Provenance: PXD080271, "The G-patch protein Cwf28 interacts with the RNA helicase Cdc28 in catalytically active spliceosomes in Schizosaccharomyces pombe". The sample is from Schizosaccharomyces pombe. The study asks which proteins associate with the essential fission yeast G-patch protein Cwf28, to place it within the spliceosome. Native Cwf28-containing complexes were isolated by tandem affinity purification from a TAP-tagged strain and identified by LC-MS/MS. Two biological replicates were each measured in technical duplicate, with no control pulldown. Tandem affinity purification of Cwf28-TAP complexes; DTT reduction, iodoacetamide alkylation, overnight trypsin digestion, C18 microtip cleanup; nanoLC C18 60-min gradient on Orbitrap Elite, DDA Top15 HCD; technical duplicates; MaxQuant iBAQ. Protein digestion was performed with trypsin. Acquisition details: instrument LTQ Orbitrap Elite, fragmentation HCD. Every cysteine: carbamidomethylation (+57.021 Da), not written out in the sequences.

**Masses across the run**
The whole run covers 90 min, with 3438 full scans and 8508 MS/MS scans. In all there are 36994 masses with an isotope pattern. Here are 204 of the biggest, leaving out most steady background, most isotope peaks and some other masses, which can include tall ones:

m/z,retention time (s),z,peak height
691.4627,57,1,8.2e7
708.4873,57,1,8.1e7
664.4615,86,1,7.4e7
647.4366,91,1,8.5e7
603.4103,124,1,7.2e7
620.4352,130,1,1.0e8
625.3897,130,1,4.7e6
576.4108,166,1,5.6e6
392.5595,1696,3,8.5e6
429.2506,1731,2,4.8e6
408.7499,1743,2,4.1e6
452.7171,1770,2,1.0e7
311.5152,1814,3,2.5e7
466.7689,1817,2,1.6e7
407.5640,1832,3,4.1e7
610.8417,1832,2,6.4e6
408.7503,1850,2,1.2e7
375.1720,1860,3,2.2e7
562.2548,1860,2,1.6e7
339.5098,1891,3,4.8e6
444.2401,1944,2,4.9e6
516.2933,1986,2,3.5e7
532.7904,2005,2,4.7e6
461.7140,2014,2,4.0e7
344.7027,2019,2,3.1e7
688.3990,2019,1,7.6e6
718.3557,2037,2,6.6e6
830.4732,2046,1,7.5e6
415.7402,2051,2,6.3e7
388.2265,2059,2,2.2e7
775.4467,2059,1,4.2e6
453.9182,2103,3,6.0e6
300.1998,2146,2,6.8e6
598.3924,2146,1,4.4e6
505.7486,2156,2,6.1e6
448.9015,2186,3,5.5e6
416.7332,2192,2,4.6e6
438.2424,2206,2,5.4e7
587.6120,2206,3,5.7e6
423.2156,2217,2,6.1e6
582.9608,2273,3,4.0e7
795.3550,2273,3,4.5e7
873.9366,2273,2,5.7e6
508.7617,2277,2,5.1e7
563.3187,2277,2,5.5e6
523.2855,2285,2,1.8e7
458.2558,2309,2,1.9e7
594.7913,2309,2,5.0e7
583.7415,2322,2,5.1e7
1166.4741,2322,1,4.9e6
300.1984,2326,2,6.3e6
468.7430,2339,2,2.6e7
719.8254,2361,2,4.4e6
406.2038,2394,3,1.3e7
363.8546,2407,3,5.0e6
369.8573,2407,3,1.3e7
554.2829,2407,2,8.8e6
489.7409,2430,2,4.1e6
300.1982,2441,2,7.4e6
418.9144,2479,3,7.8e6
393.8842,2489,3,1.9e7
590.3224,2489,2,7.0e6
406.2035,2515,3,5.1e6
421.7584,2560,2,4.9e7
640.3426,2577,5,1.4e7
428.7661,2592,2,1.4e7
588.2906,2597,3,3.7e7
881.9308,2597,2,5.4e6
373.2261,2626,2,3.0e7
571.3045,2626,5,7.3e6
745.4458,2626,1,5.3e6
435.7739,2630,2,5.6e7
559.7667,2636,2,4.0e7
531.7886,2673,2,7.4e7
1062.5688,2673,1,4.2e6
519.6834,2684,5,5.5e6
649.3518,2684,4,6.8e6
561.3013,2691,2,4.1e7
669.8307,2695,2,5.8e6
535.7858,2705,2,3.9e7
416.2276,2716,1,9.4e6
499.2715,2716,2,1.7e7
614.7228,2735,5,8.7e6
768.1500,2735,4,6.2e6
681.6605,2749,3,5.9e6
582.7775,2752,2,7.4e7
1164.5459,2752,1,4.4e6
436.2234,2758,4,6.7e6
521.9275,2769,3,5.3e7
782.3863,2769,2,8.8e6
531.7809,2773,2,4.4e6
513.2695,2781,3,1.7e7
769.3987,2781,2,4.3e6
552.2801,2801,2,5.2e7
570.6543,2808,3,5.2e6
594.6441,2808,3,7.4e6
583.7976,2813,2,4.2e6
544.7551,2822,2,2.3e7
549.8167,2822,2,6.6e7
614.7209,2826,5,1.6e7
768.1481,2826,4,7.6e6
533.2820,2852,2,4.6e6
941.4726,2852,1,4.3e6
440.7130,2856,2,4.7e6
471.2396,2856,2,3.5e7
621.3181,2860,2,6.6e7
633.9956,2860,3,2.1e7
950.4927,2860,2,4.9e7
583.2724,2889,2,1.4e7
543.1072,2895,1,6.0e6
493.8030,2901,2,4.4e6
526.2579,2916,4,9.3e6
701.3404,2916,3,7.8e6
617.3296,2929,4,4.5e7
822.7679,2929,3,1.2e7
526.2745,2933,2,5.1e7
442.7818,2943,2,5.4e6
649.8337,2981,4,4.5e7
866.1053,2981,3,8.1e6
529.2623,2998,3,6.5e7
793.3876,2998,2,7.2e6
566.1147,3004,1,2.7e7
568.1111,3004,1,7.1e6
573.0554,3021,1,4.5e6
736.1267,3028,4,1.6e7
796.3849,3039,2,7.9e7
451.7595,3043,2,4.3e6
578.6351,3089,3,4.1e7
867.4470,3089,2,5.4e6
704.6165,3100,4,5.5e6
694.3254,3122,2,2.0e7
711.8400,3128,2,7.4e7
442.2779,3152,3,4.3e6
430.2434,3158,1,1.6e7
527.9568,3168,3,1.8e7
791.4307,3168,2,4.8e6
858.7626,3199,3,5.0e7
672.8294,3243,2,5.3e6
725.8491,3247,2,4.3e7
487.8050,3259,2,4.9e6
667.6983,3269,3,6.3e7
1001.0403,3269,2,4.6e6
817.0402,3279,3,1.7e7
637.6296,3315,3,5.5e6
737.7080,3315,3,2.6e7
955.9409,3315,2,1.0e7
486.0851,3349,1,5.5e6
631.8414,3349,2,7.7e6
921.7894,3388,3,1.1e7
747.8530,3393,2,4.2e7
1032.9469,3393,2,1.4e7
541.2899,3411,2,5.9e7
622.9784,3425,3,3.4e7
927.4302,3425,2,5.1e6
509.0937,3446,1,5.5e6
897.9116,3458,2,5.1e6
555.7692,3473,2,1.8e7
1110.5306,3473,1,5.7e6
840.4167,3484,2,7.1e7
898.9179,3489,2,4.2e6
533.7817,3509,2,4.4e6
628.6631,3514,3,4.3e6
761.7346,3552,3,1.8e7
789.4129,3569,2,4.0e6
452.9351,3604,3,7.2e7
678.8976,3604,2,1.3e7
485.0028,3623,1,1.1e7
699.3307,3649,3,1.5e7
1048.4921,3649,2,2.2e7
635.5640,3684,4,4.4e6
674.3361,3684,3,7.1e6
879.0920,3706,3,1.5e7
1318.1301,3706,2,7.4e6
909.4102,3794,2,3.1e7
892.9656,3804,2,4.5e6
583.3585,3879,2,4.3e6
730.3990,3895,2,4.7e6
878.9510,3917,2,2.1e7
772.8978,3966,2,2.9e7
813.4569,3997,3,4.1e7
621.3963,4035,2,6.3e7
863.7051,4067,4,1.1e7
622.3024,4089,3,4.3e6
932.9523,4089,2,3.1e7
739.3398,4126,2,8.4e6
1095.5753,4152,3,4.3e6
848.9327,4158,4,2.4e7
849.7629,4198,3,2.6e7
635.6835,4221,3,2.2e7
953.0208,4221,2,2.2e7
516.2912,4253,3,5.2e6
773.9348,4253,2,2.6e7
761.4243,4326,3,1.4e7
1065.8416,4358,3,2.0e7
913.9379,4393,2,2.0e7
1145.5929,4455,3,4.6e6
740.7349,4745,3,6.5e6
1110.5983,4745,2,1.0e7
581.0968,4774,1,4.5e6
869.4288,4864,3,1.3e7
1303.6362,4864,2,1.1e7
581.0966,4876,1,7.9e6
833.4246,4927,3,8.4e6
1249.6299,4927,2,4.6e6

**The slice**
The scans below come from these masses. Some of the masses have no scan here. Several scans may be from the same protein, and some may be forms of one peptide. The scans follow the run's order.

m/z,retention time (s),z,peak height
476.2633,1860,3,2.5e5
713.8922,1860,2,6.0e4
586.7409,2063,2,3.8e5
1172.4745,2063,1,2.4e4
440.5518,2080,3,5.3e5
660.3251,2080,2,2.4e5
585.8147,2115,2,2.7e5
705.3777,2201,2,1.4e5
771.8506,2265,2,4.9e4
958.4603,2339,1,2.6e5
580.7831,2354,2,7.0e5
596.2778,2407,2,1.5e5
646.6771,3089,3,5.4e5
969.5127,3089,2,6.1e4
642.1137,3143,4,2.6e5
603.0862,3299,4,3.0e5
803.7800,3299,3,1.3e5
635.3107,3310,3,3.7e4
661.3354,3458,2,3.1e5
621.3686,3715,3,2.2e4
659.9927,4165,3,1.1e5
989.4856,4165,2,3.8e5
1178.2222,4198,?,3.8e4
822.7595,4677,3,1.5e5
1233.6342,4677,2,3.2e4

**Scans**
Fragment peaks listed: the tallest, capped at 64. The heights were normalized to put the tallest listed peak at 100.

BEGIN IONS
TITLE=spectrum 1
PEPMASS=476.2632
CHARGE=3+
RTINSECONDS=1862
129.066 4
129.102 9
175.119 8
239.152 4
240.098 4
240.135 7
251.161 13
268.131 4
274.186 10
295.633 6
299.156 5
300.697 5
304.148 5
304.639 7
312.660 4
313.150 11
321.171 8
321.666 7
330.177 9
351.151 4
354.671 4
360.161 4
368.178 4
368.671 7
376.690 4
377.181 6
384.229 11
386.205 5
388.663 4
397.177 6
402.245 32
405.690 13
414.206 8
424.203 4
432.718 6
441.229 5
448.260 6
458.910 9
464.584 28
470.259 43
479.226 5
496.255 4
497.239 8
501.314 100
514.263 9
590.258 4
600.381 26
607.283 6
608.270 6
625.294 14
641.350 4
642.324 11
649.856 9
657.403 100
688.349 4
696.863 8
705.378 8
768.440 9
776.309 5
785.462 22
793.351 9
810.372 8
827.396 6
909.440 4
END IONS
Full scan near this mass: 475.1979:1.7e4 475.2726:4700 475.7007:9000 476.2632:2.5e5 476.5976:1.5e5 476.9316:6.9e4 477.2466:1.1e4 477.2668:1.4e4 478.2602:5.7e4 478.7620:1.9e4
Matches:
1. QKEQQQGVVQVR 99%
Peak labels:
| m/z | ion |
|---|---|
| 175.119 | y1 +R |
| 274.186 | y2 +V |
| 402.245 | y3 +Q |
| 501.314 | y4 +V |
| 251.161 | y4 2+ |
| 600.381 | y5 +V |
| 300.697 | y5 2+ |
| 657.403 | y6 +G |
| 785.462 | y7 +Q |
| 649.856 | y11 2+ |
| 386.205 | b3 +QKE |
| 514.263 | b4 +Q |
| 642.324 | b5 +Q |
| 321.666 | b5 2+ |
| 827.396 | b7 +QG |
| 414.206 | b7 2+ |
| 768.440 | y7-NH3 |
| 641.350 | y11-NH3 2+ |
| 239.152 | b2-H2O |
| 240.135 | b2-NH3 |
| 496.255 | b4-H2O |
| 497.239 | b4-NH3 |
| 625.294 | b5-NH3 |
| 312.660 | b5-H2O 2+ |
| 313.150 | b5-NH3 2+ |
| 376.690 | b6-H2O 2+ |
| 377.181 | b6-NH3 2+ |
| 810.372 | b7-NH3 |
| 405.690 | b7-NH3 2+ |
| 909.440 | b8-NH3 |
| 470.259 | precursor-H2O 3+ |

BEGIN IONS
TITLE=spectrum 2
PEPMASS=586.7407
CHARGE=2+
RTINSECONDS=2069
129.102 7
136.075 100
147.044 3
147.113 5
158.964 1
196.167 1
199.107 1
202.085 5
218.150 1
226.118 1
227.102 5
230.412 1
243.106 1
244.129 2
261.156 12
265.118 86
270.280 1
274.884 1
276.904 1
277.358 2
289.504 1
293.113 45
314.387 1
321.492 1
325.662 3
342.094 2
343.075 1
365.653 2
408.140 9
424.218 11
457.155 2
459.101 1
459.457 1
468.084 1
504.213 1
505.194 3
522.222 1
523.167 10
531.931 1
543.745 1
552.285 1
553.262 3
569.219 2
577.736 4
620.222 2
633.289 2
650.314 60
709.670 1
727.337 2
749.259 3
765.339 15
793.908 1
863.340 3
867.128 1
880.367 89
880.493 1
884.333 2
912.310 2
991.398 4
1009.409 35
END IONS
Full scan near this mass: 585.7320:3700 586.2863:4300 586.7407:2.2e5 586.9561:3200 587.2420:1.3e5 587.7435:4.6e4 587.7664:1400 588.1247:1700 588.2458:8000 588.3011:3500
Matches:
1. YEDDPEYNK 99%
Peak labels:
| m/z | ion |
|---|---|
| 147.113 | y1 +K |
| 261.156 | y2 +N |
| 424.218 | y3 +Y |
| 553.262 | y4 +E |
| 650.314 | y5 +P |
| 325.662 | y5 2+ |
| 765.339 | y6 +D |
| 880.367 | y7 +D |
| 1009.409 | y8 +E |
| 293.113 | b2 +YE |
| 408.140 | b3 +D |
| 523.167 | b4 +D |
| 620.222 | b5 +P |
| 749.259 | b6 +E |
| 129.102 | y1-H2O |
| 244.129 | y2-NH3 |
| 633.289 | y5-NH3 |
| 863.340 | y7-NH3 |
| 991.398 | y8-H2O |
| 265.118 | a2 |
| 577.736 | precursor-H2O 2+ |
| 199.107 | int PE-CO |
| 227.102 | int PE |
| 457.155 | int EDDP |
| 505.194 | int DPEY |
| 136.075 | imm Y |

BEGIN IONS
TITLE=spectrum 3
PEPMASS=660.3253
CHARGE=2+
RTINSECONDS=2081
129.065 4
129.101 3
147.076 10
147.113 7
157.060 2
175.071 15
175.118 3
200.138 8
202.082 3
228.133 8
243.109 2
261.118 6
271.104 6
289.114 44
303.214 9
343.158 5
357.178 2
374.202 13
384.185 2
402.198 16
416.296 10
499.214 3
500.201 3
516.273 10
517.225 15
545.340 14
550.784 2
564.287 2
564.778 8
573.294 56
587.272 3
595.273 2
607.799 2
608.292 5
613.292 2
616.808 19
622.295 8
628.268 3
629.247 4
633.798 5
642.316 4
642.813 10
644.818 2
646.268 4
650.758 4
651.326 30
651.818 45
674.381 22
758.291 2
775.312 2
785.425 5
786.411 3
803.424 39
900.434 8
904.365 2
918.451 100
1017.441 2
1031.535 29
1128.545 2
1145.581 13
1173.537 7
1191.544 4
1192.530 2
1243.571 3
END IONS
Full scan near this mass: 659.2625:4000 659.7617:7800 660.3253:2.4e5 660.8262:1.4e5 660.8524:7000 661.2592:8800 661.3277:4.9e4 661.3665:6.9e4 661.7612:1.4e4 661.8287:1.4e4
Matches:
1. SSNLDEEELRK 99%
Peak labels:
| m/z | ion |
|---|---|
| 147.113 | y1 +K |
| 303.214 | y2 +R |
| 416.296 | y3 +L |
| 545.340 | y4 +E |
| 674.381 | y5 +E |
| 803.424 | y6 +E |
| 918.451 | y7 +D |
| 1031.535 | y8 +L |
| 516.273 | y8 2+ |
| 1145.581 | y9 +N |
| 573.294 | y9 2+ |
| 616.808 | y10 2+ +S |
| 175.071 | b2 +SS |
| 289.114 | b3 +N |
| 402.198 | b4 +L |
| 517.225 | b5 +D |
| 646.268 | b6 +E |
| 775.312 | b7 +E |
| 1017.441 | b9 +EL |
| 1173.537 | b10 +R |
| 587.272 | b10 2+ |
| 129.101 | y1-H2O |
| 900.434 | y7-H2O |
| 1128.545 | y9-NH3 |
| 564.287 | y9-H2O 2+ |
| 564.778 | y9-NH3 2+ |
| 607.799 | y10-H2O 2+ |
| 608.292 | y10-NH3 2+ |
| 157.060 | b2-H2O |
| 271.104 | b3-H2O |
| 384.185 | b4-H2O |
| 499.214 | b5-H2O |
| 500.201 | b5-NH3 |
| 629.247 | b6-NH3 |
| 147.076 | a2 |
| 261.118 | a3 |
| 374.202 | a4 |
| 200.138 | int NL-CO |
| 202.082 | int SN |
| 228.133 | int NL |

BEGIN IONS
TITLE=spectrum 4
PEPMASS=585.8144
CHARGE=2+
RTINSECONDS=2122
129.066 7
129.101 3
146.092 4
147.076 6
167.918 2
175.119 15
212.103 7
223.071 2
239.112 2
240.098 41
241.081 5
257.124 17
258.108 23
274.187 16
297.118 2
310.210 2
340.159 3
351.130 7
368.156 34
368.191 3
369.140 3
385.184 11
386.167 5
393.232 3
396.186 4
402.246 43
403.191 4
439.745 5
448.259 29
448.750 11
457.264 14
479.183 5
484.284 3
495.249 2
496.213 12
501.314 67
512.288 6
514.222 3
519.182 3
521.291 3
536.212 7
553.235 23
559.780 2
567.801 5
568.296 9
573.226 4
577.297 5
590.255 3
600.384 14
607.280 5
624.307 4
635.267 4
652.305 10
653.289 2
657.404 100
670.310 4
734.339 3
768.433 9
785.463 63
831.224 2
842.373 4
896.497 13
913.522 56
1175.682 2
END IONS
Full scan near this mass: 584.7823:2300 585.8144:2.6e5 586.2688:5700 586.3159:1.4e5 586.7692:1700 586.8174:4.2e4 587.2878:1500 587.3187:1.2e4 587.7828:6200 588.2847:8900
Compared with scan 1, this peptide measures about 256.15 Da lighter. Shared peaks include that scan's y1, y2, y3, y4, y5, y6 and y7. Moved by the same mass: that scan's b4 to 258.108 (b2 here), b5 to 386.167 (b3 here).
Matches:
1. EQQQGVVQVR 99%
Peak labels:
| m/z | ion |
|---|---|
| 175.119 | y1 +R |
| 274.187 | y2 +V |
| 402.246 | y3 +Q |
| 501.314 | y4 +V |
| 600.384 | y5 +V |
| 657.404 | y6 +G |
| 785.463 | y7 +Q |
| 393.232 | y7 2+ |
| 913.522 | y8 +Q |
| 457.264 | y8 2+ |
| 521.291 | y9 2+ +Q |
| 258.108 | b2 +EQ |
| 386.167 | b3 +Q |
| 514.222 | b4 +Q |
| 670.310 | b6 +GV |
| 484.284 | y4-NH3 |
| 768.433 | y7-NH3 |
| 896.497 | y8-NH3 |
| 448.750 | y8-NH3 2+ |
| 240.098 | b2-H2O |
| 241.081 | b2-NH3 |
| 368.156 | b3-H2O |
| 369.140 | b3-NH3 |
| 496.213 | b4-H2O |
| 553.235 | b5-H2O |
| 652.305 | b6-H2O |
| 653.289 | b6-NH3 |
| 577.297 | precursor-NH3 2+ |
| 257.124 | int QQ |
| 385.184 | int QQQ |

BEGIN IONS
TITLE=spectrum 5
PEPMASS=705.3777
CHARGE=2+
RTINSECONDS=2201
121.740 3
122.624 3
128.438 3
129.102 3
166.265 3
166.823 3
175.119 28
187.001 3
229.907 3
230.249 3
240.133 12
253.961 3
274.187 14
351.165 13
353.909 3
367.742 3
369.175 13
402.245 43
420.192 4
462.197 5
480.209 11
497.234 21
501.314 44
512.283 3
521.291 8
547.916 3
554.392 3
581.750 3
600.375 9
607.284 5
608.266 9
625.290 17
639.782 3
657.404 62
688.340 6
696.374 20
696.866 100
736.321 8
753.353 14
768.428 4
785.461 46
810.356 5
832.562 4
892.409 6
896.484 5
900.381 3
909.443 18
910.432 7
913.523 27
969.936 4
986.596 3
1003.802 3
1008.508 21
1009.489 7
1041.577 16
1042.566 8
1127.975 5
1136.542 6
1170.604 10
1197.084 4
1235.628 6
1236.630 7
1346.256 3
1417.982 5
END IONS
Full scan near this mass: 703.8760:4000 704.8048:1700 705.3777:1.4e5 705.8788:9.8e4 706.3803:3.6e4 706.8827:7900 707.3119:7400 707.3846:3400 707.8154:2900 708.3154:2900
Compared with scan 1, the neutral mass is about 17.03 Da lighter. Recurring here: that scan's y1, y2, y3, y4, y5, y6 and y7. Shifted by that mass: scan 1's b3 to 369.175, b4 to 497.234, b5 to 625.290.
Matches:
1. (pyro)-QKEQQQGVVQVR 99%
Peak labels:
| m/z | ion |
|---|---|
| 175.119 | y1 +R |
| 274.187 | y2 +V |
| 402.245 | y3 +Q |
| 501.314 | y4 +V |
| 600.375 | y5 +V |
| 657.404 | y6 +G |
| 785.461 | y7 +Q |
| 913.523 | y8 +Q |
| 1041.577 | y9 +Q |
| 521.291 | y9 2+ |
| 1170.604 | y10 +E |
| 240.133 | b2 +(pyro)-QK |
| 369.175 | b3 +E |
| 497.234 | b4 +Q |
| 625.290 | b5 +Q |
| 753.353 | b6 +Q |
| 909.443 | b8 +GV |
| 1008.508 | b9 +V |
| 1235.628 | b11 +QV |
| 768.428 | y7-NH3 |
| 896.484 | y8-NH3 |
| 351.165 | b3-H2O |
| 480.209 | b4-NH3 |
| 607.284 | b5-H2O |
| 608.266 | b5-NH3 |
| 736.321 | b6-NH3 |
| 892.409 | b8-NH3 |
| 696.374 | precursor-H2O 2+ |
| 696.866 | precursor-NH3 2+ |
| 1236.630 | b11 isotope |

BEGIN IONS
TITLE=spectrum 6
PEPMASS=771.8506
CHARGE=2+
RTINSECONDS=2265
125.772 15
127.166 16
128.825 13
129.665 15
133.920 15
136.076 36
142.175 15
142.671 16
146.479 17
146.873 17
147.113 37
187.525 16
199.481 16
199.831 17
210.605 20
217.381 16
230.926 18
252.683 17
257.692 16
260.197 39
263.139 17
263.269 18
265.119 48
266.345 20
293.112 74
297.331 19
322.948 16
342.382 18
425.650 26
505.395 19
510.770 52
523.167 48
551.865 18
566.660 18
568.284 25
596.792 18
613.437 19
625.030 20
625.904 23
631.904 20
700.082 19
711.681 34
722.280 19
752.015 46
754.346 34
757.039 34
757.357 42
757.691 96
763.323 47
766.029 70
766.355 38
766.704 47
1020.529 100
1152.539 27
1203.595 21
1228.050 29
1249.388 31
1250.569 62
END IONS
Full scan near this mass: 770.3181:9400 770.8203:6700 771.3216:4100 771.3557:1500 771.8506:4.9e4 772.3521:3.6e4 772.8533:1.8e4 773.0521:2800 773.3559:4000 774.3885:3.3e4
Compared with scan 2, the neutral mass is about 370.22 Da heavier. Shared peaks include that scan's b2, b4 and y1. Moved by the same mass, divided by the ion's charge: that scan's y5 to 1020.529 (y8 here), y5 2+ to 510.770 (y8 2+ here), y7 to 1250.569 (y10 here).
Matches:
1. YEDDPEYNKELK 90%
Peak labels:
| m/z | ion |
|---|---|
| 147.113 | y1 +K |
| 260.197 | y2 +L |
| 1020.529 | y8 |
| 510.770 | y8 2+ |
| 568.284 | y9 2+ +D |
| 1250.569 | y10 +D |
| 293.112 | b2 +YE |
| 523.167 | b4 +DD |
| 265.119 | a2 |
| 763.323 | precursor-NH3 2+ |
| 136.076 | imm Y |

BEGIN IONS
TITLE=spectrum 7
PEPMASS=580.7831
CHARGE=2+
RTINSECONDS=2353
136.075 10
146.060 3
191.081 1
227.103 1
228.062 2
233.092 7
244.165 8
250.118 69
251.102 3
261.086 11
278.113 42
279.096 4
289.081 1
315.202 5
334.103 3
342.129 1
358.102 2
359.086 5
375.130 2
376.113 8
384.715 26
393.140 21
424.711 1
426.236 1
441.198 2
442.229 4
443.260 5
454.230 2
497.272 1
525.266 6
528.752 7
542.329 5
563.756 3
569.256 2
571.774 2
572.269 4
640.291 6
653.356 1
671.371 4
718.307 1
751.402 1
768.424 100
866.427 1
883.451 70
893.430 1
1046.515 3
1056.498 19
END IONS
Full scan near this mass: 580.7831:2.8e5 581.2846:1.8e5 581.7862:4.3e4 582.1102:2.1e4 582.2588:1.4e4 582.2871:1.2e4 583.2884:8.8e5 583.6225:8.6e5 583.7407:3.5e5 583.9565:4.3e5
Matches:
1. NYDPEVQAPK 99%
Peak labels:
| m/z | ion |
|---|---|
| 244.165 | y2 +PK |
| 315.202 | y3 +A |
| 443.260 | y4 +Q |
| 542.329 | y5 +V |
| 671.371 | y6 +E |
| 768.424 | y7 +P |
| 384.715 | y7 2+ |
| 883.451 | y8 +D |
| 442.229 | y8 2+ |
| 1046.515 | y9 +Y |
| 278.113 | b2 +NY |
| 393.140 | b3 +D |
| 718.307 | b6 +PEV |
| 426.236 | y4-NH3 |
| 653.356 | y6-H2O |
| 751.402 | y7-NH3 |
| 866.427 | y8-NH3 |
| 261.086 | b2-NH3 |
| 375.130 | b3-H2O |
| 376.113 | b3-NH3 |
| 250.118 | a2 |
| 571.774 | precursor-H2O 2+ |
| 572.269 | precursor-NH3 2+ |
| 227.103 | int PE |
| 251.102 | int YD-CO |
| 279.096 | int YD |
| 342.129 | int DPE |
| 441.198 | int DPEV |
| 454.230 | int PEVQ |
| 525.266 | int PEVQA |
| 136.075 | imm Y |

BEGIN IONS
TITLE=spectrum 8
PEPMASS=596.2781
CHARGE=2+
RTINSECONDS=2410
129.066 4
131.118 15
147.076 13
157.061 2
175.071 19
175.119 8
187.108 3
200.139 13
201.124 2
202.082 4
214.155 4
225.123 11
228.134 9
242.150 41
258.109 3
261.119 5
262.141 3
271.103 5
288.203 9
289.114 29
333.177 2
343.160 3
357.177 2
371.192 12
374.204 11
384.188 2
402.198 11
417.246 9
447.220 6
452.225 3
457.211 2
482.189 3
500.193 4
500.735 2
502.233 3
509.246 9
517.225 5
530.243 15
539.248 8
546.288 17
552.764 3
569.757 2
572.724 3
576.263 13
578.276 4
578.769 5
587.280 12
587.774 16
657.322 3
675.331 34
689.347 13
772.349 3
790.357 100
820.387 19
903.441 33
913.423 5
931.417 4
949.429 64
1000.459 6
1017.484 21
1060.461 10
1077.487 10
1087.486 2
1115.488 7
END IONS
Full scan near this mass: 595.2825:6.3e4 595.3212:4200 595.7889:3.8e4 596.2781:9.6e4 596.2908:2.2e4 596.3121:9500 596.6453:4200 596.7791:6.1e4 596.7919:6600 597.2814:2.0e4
Relative to scan 3, the neutral mass is about 128.09 Da lighter. Shared peaks include that scan's b2, b3, b4 and b5. Moved by the same mass: scan 3's y2 to 175.119 (y1 here), y3 to 288.203 (y2 here), y4 to 417.246 (y3 here), y5 to 546.288 (y4 here), y6 to 675.331 (y5 here).
Matches:
1. SSNLDEEELR 99%
Peak labels:
| m/z | ion |
|---|---|
| 175.119 | y1 +R |
| 288.203 | y2 +L |
| 417.246 | y3 +E |
| 546.288 | y4 +E |
| 675.331 | y5 +E |
| 790.357 | y6 +D |
| 903.441 | y7 +L |
| 452.225 | y7 2+ |
| 1017.484 | y8 +N |
| 509.246 | y8 2+ |
| 552.764 | y9 2+ +S |
| 175.071 | b2 +SS |
| 289.114 | b3 +N |
| 402.198 | b4 +L |
| 517.225 | b5 +D |
| 657.322 | y5-H2O |
| 772.349 | y6-H2O |
| 1000.459 | y8-NH3 |
| 500.735 | y8-NH3 2+ |
| 1087.486 | y9-NH3 |
| 157.061 | b2-H2O |
| 271.103 | b3-H2O |
| 384.188 | b4-H2O |
| 500.193 | b5-NH3 |
| 147.076 | a2 |
| 261.119 | a3 |
| 374.204 | a4 |
| 200.139 | int NL-CO |
| 202.082 | int SN |
| 228.134 | int NL |
| 343.160 | int NLD |

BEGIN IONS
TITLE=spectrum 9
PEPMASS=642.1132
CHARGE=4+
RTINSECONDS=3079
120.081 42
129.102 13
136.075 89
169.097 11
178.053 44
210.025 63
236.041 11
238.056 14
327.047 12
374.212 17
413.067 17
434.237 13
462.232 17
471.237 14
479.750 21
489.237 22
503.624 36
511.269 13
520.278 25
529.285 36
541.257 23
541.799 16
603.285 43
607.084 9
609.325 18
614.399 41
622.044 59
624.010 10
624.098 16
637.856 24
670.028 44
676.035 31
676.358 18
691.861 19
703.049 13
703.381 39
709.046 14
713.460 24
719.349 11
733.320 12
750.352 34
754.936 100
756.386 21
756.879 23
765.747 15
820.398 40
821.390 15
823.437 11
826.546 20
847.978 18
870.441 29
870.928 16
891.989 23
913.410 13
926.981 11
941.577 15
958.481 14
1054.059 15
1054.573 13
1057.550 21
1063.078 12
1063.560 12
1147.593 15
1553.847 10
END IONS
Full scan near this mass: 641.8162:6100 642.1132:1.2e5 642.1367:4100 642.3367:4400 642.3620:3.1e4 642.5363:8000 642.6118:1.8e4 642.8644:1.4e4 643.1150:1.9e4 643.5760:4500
Matches:
1. RKIEEQSSVPVEELDLVTLRPK 90%
Peak labels:
| m/z | ion |
|---|---|
| 614.399 | y5 |
| 713.460 | y6 +V |
| 826.546 | y7 +L |
| 941.577 | y8 +D |
| 754.936 | y13 2+ |
| 503.624 | y13 3+ |
| 847.978 | y15 2+ +SV |
| 958.481 | b8 |
| 479.750 | b8 2+ |
| 1057.550 | b9 +V |
| 529.285 | b9 2+ |
| 691.861 | b12 2+ +PVE |
| 756.386 | b13 2+ +E |
| 870.441 | b15 2+ +LD |
| 926.981 | b16 2+ +L |
| 129.102 | y1-H2O |
| 471.237 | b8-NH3 2+ |
| 520.278 | b9-H2O 2+ |
| 637.856 | precursor-NH3 4+ |

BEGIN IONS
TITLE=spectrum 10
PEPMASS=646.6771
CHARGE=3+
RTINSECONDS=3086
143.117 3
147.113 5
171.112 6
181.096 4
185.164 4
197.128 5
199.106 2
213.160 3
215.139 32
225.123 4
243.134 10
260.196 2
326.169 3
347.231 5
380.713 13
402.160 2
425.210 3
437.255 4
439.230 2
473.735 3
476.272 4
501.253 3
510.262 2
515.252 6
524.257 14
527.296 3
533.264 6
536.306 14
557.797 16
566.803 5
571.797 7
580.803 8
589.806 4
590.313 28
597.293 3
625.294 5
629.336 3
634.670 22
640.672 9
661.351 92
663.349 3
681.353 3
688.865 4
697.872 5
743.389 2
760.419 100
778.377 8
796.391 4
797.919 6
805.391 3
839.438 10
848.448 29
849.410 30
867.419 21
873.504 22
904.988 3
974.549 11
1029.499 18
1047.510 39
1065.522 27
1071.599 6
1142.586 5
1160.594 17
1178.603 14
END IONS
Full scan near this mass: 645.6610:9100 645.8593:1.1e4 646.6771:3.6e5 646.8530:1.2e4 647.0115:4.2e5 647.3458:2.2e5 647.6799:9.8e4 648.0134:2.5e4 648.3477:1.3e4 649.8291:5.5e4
Matches:
1. ELTSLHDAPTIVANESLK 99%
Peak labels:
| m/z | ion |
|---|---|
| 147.113 | y1 +K |
| 260.196 | y2 +L |
| 347.231 | y3 +S |
| 476.272 | y4 +E |
| 590.313 | y5 +N |
| 661.351 | y6 +A |
| 760.419 | y7 +V |
| 380.713 | y7 2+ |
| 873.504 | y8 +I |
| 437.255 | y8 2+ |
| 974.549 | y9 +T |
| 1071.599 | y10 +P |
| 536.306 | y10 2+ |
| 629.336 | y12 2+ +DA |
| 697.872 | y13 2+ +H |
| 797.919 | y15 2+ +SL |
| 848.448 | y16 2+ +T |
| 904.988 | y17 2+ +L |
| 243.134 | b2 +EL |
| 681.353 | b6 |
| 796.391 | b7 +D |
| 867.419 | b8 +A |
| 1065.522 | b10 +PT |
| 533.264 | b10 2+ |
| 1178.603 | b11 +I |
| 589.806 | b11 2+ |
| 743.389 | y7-NH3 |
| 527.296 | y10-H2O 2+ |
| 688.865 | y13-H2O 2+ |
| 839.438 | y16-H2O 2+ |
| 225.123 | b2-H2O |
| 326.169 | b3-H2O |
| 663.349 | b6-H2O |
| 778.377 | b7-H2O |
| 849.410 | b8-H2O |
| 425.210 | b8-H2O 2+ |
| 473.735 | b9-H2O 2+ |
| 1047.510 | b10-H2O |
| 524.257 | b10-H2O 2+ |
| 1160.594 | b11-H2O |
| 580.803 | b11-H2O 2+ |
| 215.139 | a2 |
| 640.672 | precursor-H2O 3+ |
| 143.117 | int VA-CO |
| 171.112 | int VA |
| 181.096 | int PT-H2O |
| 185.164 | int IV-CO |
| 199.106 | int PT |
| 213.160 | int IV |
| 402.160 | int ANES |
| 439.230 | int TSLH |

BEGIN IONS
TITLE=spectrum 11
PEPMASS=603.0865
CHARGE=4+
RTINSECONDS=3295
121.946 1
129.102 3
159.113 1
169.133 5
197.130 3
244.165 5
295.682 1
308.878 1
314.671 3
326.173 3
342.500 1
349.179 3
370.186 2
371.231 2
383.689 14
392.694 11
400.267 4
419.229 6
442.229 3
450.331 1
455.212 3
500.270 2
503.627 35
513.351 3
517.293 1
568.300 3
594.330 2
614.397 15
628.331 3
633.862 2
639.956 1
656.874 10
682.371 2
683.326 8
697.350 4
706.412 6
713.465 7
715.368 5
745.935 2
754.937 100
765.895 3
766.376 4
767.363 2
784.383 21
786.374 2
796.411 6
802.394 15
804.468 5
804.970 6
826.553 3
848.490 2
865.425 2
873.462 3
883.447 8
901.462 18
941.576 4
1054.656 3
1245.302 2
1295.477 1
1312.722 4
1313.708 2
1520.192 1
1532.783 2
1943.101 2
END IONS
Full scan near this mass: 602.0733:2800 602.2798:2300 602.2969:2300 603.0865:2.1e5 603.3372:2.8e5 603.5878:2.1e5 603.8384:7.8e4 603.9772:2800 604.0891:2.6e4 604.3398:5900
Relative to scan 9, this peptide measures about 156.11 Da lighter. Recurring here: that scan's y5, y6, y7, y8, y13 2+ and y13 3+. Shifted by that mass: scan 9's b9 to 901.462 (b8 here).
Matches:
1. KIEEQSSVPVEELDLVTLRPK 99%
Peak labels:
| m/z | ion |
|---|---|
| 244.165 | y2 +PK |
| 400.267 | y3 +R |
| 513.351 | y4 +L |
| 614.397 | y5 +T |
| 713.465 | y6 +V |
| 826.553 | y7 +L |
| 941.576 | y8 +D |
| 1054.656 | y9 +L |
| 656.874 | y11 2+ +EE |
| 706.412 | y12 2+ +V |
| 754.937 | y13 2+ +P |
| 503.627 | y13 3+ |
| 804.468 | y14 2+ +V |
| 371.231 | b3 +KIE |
| 500.270 | b4 +E |
| 628.331 | b5 +Q |
| 314.671 | b5 2+ |
| 715.368 | b6 +S |
| 802.394 | b7 +S |
| 901.462 | b8 +V |
| 129.102 | y1-H2O |
| 745.935 | y13-H2O 2+ |
| 697.350 | b6-H2O |
| 349.179 | b6-H2O 2+ |
| 784.383 | b7-H2O |
| 392.694 | b7-H2O 2+ |
| 883.447 | b8-H2O |
| 442.229 | b8-H2O 2+ |
| 873.462 | a8 |
| 169.133 | int VP-CO |
| 197.130 | int VP |
| 326.173 | int PVE |
| 455.212 | int PVEE |
| 568.300 | int PVEEL |
| 683.326 | int PVEELD |
| 804.970 | y14 2+ isotope |

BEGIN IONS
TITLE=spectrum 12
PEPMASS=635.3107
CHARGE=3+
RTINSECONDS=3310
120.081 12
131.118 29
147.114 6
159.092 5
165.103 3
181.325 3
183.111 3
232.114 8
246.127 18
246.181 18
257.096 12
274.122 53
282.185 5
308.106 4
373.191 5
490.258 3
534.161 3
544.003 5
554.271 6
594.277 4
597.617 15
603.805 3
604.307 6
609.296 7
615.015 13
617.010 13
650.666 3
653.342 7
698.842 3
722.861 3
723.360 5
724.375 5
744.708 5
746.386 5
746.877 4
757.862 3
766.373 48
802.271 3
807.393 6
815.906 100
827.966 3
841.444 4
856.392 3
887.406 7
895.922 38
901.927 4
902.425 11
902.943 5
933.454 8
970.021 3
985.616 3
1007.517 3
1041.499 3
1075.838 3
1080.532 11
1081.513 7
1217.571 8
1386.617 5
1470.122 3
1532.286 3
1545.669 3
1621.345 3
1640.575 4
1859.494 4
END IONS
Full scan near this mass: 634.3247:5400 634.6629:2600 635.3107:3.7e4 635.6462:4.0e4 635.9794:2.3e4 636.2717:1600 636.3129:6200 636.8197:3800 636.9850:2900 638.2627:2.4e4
Matches:
1. LCVSNIHFNLTDEDVK 99%
Peak labels:
| m/z | ion |
|---|---|
| 147.114 | y1 +K |
| 246.181 | y2 +V |
| 490.258 | y4 +ED |
| 933.454 | y8 |
| 1080.532 | y9 +F |
| 1217.571 | y10 +H |
| 609.296 | y10 2+ |
| 722.861 | y12 2+ +NI |
| 766.373 | y13 2+ +S |
| 815.906 | y14 2+ +V |
| 895.922 | y15 2+ +C |
| 597.617 | y15 3+ |
| 274.122 | b2 +LC |
| 373.191 | b3 +V |
| 757.862 | y13-NH3 2+ |
| 887.406 | y15-NH3 2+ |
| 807.393 | b7-NH3 |
| 698.842 | b12-H2O 2+ |
| 246.127 | a2 |
| 120.081 | imm F |
| 723.360 | y12 2+ isotope |

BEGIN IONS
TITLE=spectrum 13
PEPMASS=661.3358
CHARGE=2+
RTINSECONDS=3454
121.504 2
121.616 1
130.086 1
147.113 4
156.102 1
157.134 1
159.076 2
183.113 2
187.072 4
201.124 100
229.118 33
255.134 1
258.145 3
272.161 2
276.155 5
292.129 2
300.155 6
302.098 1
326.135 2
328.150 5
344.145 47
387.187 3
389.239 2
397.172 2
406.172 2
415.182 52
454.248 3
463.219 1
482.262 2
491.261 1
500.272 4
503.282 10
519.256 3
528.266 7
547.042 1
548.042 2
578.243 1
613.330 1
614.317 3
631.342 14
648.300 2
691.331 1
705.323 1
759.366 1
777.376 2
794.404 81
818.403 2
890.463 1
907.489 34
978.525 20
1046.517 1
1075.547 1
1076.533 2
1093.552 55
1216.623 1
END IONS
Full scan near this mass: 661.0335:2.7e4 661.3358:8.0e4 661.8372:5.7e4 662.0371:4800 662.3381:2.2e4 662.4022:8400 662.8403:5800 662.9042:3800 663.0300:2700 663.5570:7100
Matches:
1. DIDAIYQNIEK 99%
Peak labels:
| m/z | ion |
|---|---|
| 147.113 | y1 +K |
| 276.155 | y2 +E |
| 389.239 | y3 +I |
| 503.282 | y4 +N |
| 631.342 | y5 +Q |
| 794.404 | y6 +Y |
| 907.489 | y7 +I |
| 454.248 | y7 2+ |
| 978.525 | y8 +A |
| 1093.552 | y9 +D |
| 229.118 | b2 +DI |
| 344.145 | b3 +D |
| 415.182 | b4 +A |
| 528.266 | b5 +I |
| 691.331 | b6 +Y |
| 1046.517 | b9 +QNI |
| 130.086 | y1-NH3 |
| 258.145 | y2-H2O |
| 613.330 | y5-H2O |
| 614.317 | y5-NH3 |
| 777.376 | y6-NH3 |
| 890.463 | y7-NH3 |
| 1075.547 | y9-H2O |
| 1076.533 | y9-NH3 |
| 326.135 | b3-H2O |
| 397.172 | b4-H2O |
| 201.124 | a2 |
| 387.187 | a4 |
| 500.272 | a5 |
| 159.076 | int DA-CO |
| 187.072 | int DA |
| 292.129 | int YQ |
| 300.155 | int IDA |
| 406.172 | int YQN |
| 463.219 | int DAIY |
| 519.256 | int IYQN |

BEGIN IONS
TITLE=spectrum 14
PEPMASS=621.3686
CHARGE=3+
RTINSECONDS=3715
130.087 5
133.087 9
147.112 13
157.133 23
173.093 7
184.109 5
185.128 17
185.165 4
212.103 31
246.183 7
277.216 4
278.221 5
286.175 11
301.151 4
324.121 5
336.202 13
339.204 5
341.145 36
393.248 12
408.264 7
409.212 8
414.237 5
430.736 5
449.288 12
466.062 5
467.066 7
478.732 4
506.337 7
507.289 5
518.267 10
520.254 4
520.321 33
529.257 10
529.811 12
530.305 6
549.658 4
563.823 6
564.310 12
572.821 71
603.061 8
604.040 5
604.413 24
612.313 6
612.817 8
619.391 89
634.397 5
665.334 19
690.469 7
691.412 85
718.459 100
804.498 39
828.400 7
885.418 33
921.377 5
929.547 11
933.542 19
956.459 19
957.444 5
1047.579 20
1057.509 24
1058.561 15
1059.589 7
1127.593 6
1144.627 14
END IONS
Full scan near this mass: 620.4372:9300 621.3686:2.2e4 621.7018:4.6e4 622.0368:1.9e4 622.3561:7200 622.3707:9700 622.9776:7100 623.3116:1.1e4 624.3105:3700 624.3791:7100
Matches:
1. VVHIAVVPNELGQIFVK 99%
Peak labels:
| m/z | ion |
|---|---|
| 147.112 | y1 +K |
| 246.183 | y2 +V |
| 393.248 | y3 +F |
| 506.337 | y4 +I |
| 634.397 | y5 +Q |
| 691.412 | y6 +G |
| 804.498 | y7 +L |
| 933.542 | y8 +E |
| 1047.579 | y9 +N |
| 1144.627 | y10 +P |
| 572.821 | y10 2+ |
| 336.202 | b3 +VVH |
| 449.288 | b4 +I |
| 520.321 | b5 +A |
| 619.391 | b6 +V |
| 718.459 | b7 +V |
| 408.264 | b8 2+ +P |
| 929.547 | b9 +N |
| 529.811 | b10 2+ +E |
| 130.087 | y1-NH3 |
| 1127.593 | y10-NH3 |
| 563.823 | y10-H2O 2+ |
| 564.310 | y10-NH3 2+ |
| 690.469 | a7 |
| 157.133 | int IA-CO |
| 184.109 | int PN-CO |
| 185.128 | int IA |
| 212.103 | int PN |
| 341.145 | int PNE |

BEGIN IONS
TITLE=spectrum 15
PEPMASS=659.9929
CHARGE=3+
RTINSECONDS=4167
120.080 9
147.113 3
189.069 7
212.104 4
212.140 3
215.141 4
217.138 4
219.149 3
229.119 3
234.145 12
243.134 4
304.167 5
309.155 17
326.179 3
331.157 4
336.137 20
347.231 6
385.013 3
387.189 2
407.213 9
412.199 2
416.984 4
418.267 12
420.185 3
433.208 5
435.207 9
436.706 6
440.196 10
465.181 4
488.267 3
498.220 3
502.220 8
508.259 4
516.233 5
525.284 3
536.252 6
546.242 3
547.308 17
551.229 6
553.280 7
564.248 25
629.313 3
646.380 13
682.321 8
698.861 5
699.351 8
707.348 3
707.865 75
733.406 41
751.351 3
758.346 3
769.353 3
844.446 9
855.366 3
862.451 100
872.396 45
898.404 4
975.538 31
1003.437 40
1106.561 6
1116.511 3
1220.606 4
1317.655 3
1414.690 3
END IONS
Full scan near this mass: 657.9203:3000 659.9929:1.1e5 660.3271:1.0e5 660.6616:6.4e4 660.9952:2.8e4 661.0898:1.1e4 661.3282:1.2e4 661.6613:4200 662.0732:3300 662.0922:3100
Matches:
1. MGFVEPPNMIESVEALSK 99%
Peak labels:
| m/z | ion |
|---|---|
| 147.113 | y1 +K |
| 234.145 | y2 +S |
| 347.231 | y3 +L |
| 418.267 | y4 +A |
| 547.308 | y5 +E |
| 646.380 | y6 +V |
| 733.406 | y7 +S |
| 862.451 | y8 +E |
| 975.538 | y9 +I |
| 488.267 | y9 2+ |
| 1106.561 | y10 +M |
| 1220.606 | y11 +N |
| 1317.655 | y12 +P |
| 707.865 | y13 2+ +P |
| 189.069 | b2 +MG |
| 336.137 | b3 +F |
| 435.207 | b4 +V |
| 564.248 | b5 +E |
| 758.346 | b7 +PP |
| 872.396 | b8 +N |
| 1003.437 | b9 +M |
| 1116.511 | b10 +I |
| 844.446 | y8-H2O |
| 698.861 | y13-H2O 2+ |
| 699.351 | y13-NH3 2+ |
| 546.242 | b5-H2O |
| 855.366 | b8-NH3 |
| 407.213 | a4 |
| 536.252 | a5 |
| 212.104 | int PN |
| 215.141 | int IE-CO |
| 229.119 | int VE |
| 243.134 | int IE |
| 304.167 | int GFV |
| 309.155 | int PPN |
| 387.189 | int SVEA |
| 433.208 | int GFVE |
| 440.196 | int PPNM |
| 553.280 | int PPNMI |
| 682.321 | int PPNMIE |
| 120.080 | imm F |

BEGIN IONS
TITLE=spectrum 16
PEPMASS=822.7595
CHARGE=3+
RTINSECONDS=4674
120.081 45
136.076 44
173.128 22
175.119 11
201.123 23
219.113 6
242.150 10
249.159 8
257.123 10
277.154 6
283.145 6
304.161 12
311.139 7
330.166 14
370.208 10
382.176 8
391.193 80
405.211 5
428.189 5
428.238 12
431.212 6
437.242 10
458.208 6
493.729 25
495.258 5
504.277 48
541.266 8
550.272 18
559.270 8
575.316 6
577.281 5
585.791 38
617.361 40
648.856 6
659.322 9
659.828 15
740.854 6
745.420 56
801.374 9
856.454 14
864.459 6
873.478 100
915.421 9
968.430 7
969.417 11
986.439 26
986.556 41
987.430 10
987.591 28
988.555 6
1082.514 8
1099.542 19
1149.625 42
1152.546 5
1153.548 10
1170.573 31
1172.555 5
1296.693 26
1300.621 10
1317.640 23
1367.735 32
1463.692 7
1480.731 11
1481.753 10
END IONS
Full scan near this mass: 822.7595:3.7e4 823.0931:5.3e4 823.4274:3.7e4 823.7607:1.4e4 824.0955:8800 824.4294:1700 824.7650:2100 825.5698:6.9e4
Matches:
1. SLETQNQNAIAFYIQQLISER 99%
Peak labels:
| m/z | ion |
|---|---|
| 175.119 | y1 +R |
| 304.161 | y2 +E |
| 391.193 | y3 +S |
| 504.277 | y4 +I |
| 617.361 | y5 +L |
| 745.420 | y6 +Q |
| 873.478 | y7 +Q |
| 437.242 | y7 2+ |
| 986.556 | y8 +I |
| 1149.625 | y9 +Y |
| 575.316 | y9 2+ |
| 1296.693 | y10 +F |
| 648.856 | y10 2+ |
| 1367.735 | y11 +A |
| 201.123 | b2 +SL |
| 330.166 | b3 +E |
| 431.212 | b4 +T |
| 559.270 | b5 +Q |
| 801.374 | b7 +NQ |
| 915.421 | b8 +N |
| 1099.542 | b10 +AI |
| 1170.573 | b11 +A |
| 1317.640 | b12 +F |
| 856.454 | y7-NH3 |
| 428.238 | y7-H2O 2+ |
| 541.266 | b5-H2O |
| 1082.514 | b10-NH3 |
| 1153.548 | b11-NH3 |
| 1300.621 | b12-NH3 |
| 1463.692 | b13-NH3 |
| 173.128 | a2 |
| 219.113 | int AF |
| 242.150 | int IQ |
| 249.159 | int YI-CO |
| 257.123 | int QQ |
| 277.154 | int YI |
| 283.145 | int FY-CO |
| 311.139 | int FY |
| 370.208 | int IQQ |
| 382.176 | int AFY |
| 405.211 | int YIQ |
| 428.189 | int NQNA |
| 495.258 | int IAFY |
| 120.081 | imm F |
| 136.076 | imm Y |

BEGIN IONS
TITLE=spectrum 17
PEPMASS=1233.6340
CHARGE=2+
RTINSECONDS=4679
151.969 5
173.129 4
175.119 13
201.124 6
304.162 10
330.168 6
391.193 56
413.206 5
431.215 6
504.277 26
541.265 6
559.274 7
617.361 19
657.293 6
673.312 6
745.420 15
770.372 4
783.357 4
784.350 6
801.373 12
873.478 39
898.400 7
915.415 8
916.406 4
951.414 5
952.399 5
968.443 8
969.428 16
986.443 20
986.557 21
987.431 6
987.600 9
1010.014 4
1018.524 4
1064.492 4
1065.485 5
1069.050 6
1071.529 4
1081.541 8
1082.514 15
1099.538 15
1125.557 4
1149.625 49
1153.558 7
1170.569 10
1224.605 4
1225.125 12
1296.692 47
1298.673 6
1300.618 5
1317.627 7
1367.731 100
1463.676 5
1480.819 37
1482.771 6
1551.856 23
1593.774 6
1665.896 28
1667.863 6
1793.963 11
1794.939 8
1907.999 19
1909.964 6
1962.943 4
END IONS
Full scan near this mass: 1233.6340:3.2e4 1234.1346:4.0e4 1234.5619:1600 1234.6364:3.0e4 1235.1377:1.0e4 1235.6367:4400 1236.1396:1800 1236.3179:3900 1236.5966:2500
The same neutral mass as scan 16, in a different charge state and at about the same time. Shared peaks include scan 16's y4, y5, y6, y7, y8, y9, y10 and y11.
Matches:
1. SLETQNQNAIAFYIQQLISER 99%
Peak labels:
| m/z | ion |
|---|---|
| 175.119 | y1 +R |
| 304.162 | y2 +E |
| 391.193 | y3 +S |
| 504.277 | y4 +I |
| 617.361 | y5 +L |
| 745.420 | y6 +Q |
| 873.478 | y7 +Q |
| 986.557 | y8 +I |
| 1149.625 | y9 +Y |
| 1296.692 | y10 +F |
| 1367.731 | y11 +A |
| 1480.819 | y12 +I |
| 1551.856 | y13 +A |
| 1665.896 | y14 +N |
| 1793.963 | y15 +Q |
| 1907.999 | y16 +N |
| 1018.524 | y17 2+ +Q |
| 1069.050 | y18 2+ +T |
| 201.124 | b2 +SL |
| 330.168 | b3 +E |
| 431.215 | b4 +T |
| 559.274 | b5 +Q |
| 673.312 | b6 +N |
| 801.373 | b7 +Q |
| 915.415 | b8 +N |
| 986.443 | b9 +A |
| 1099.538 | b10 +I |
| 1170.569 | b11 +A |
| 1317.627 | b12 +F |
| 1593.774 | b14 +YI |
| 1010.014 | y17-NH3 2+ |
| 413.206 | b4-H2O |
| 541.265 | b5-H2O |
| 783.357 | b7-H2O |
| 784.350 | b7-NH3 |
| 898.400 | b8-NH3 |
| 968.443 | b9-H2O |
| 969.428 | b9-NH3 |
| 1081.541 | b10-H2O |
| 1082.514 | b10-NH3 |
| 1153.558 | b11-NH3 |
| 1300.618 | b12-NH3 |
| 1463.676 | b13-NH3 |
| 173.129 | a2 |
| 1225.125 | precursor-NH3 2+ |

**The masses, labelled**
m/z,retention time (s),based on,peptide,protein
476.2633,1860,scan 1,QKEQQQGVVQVR,cwf26
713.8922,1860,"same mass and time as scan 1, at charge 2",QKEQQQGVVQVR,cwf26
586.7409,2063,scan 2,YEDDPEYNK,cwf26
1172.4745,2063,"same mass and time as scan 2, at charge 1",YEDDPEYNK,cwf26
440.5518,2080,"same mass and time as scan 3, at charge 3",SSNLDEEELRK,cwf26
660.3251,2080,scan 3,SSNLDEEELRK,cwf26
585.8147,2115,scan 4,EQQQGVVQVR,cwf26
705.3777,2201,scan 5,(pyro)-QKEQQQGVVQVR,cwf26
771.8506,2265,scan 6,YEDDPEYNKELK,cwf26
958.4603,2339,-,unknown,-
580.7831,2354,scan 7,NYDPEVQAPK,cwf18
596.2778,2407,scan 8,SSNLDEEELR,cwf26
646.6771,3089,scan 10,ELTSLHDAPTIVANESLK,cwf26
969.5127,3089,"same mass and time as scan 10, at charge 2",ELTSLHDAPTIVANESLK,cwf26
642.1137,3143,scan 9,RKIEEQSSVPVEELDLVTLRPK,cwf18
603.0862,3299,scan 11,KIEEQSSVPVEELDLVTLRPK,cwf18
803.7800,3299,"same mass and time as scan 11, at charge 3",KIEEQSSVPVEELDLVTLRPK,cwf18
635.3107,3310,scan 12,LCVSNIHFNLTDEDVK,rsd1
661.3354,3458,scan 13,DIDAIYQNIEK,cwf26
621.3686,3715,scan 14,VVHIAVVPNELGQIFVK,rsd1
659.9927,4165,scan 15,MGFVEPPNMIESVEALSK,cwf18
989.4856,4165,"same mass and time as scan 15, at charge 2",MGFVEPPNMIESVEALSK,cwf18
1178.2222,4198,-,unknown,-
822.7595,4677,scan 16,SLETQNQNAIAFYIQQLISER,cwf18
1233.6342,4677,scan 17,SLETQNQNAIAFYIQQLISER,cwf18

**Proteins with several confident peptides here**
- Scans 1, 2, 3, 4, 5, 6, 8, 10 and 13: 8 peptides of Pre-mRNA-splicing factor cwf26 (cwf26, O94417). These scans cover residues 55-72, 75-85, 141-151, 188-199 and 219-230 of its 306 residues.
- Scans 7, 9, 11, 15, 16 and 17: 5 peptides of Pre-mRNA-splicing factor cwf18 (cwf18, Q9UU80). These scans cover residues 43-70, 78-99 and 115-135 of its 142 residues.
- Scans 12 and 14: 2 peptides of RNA-binding protein rsd1 (rsd1, O13845). These scans cover residues 342-357 and 543-559 of its 603 residues.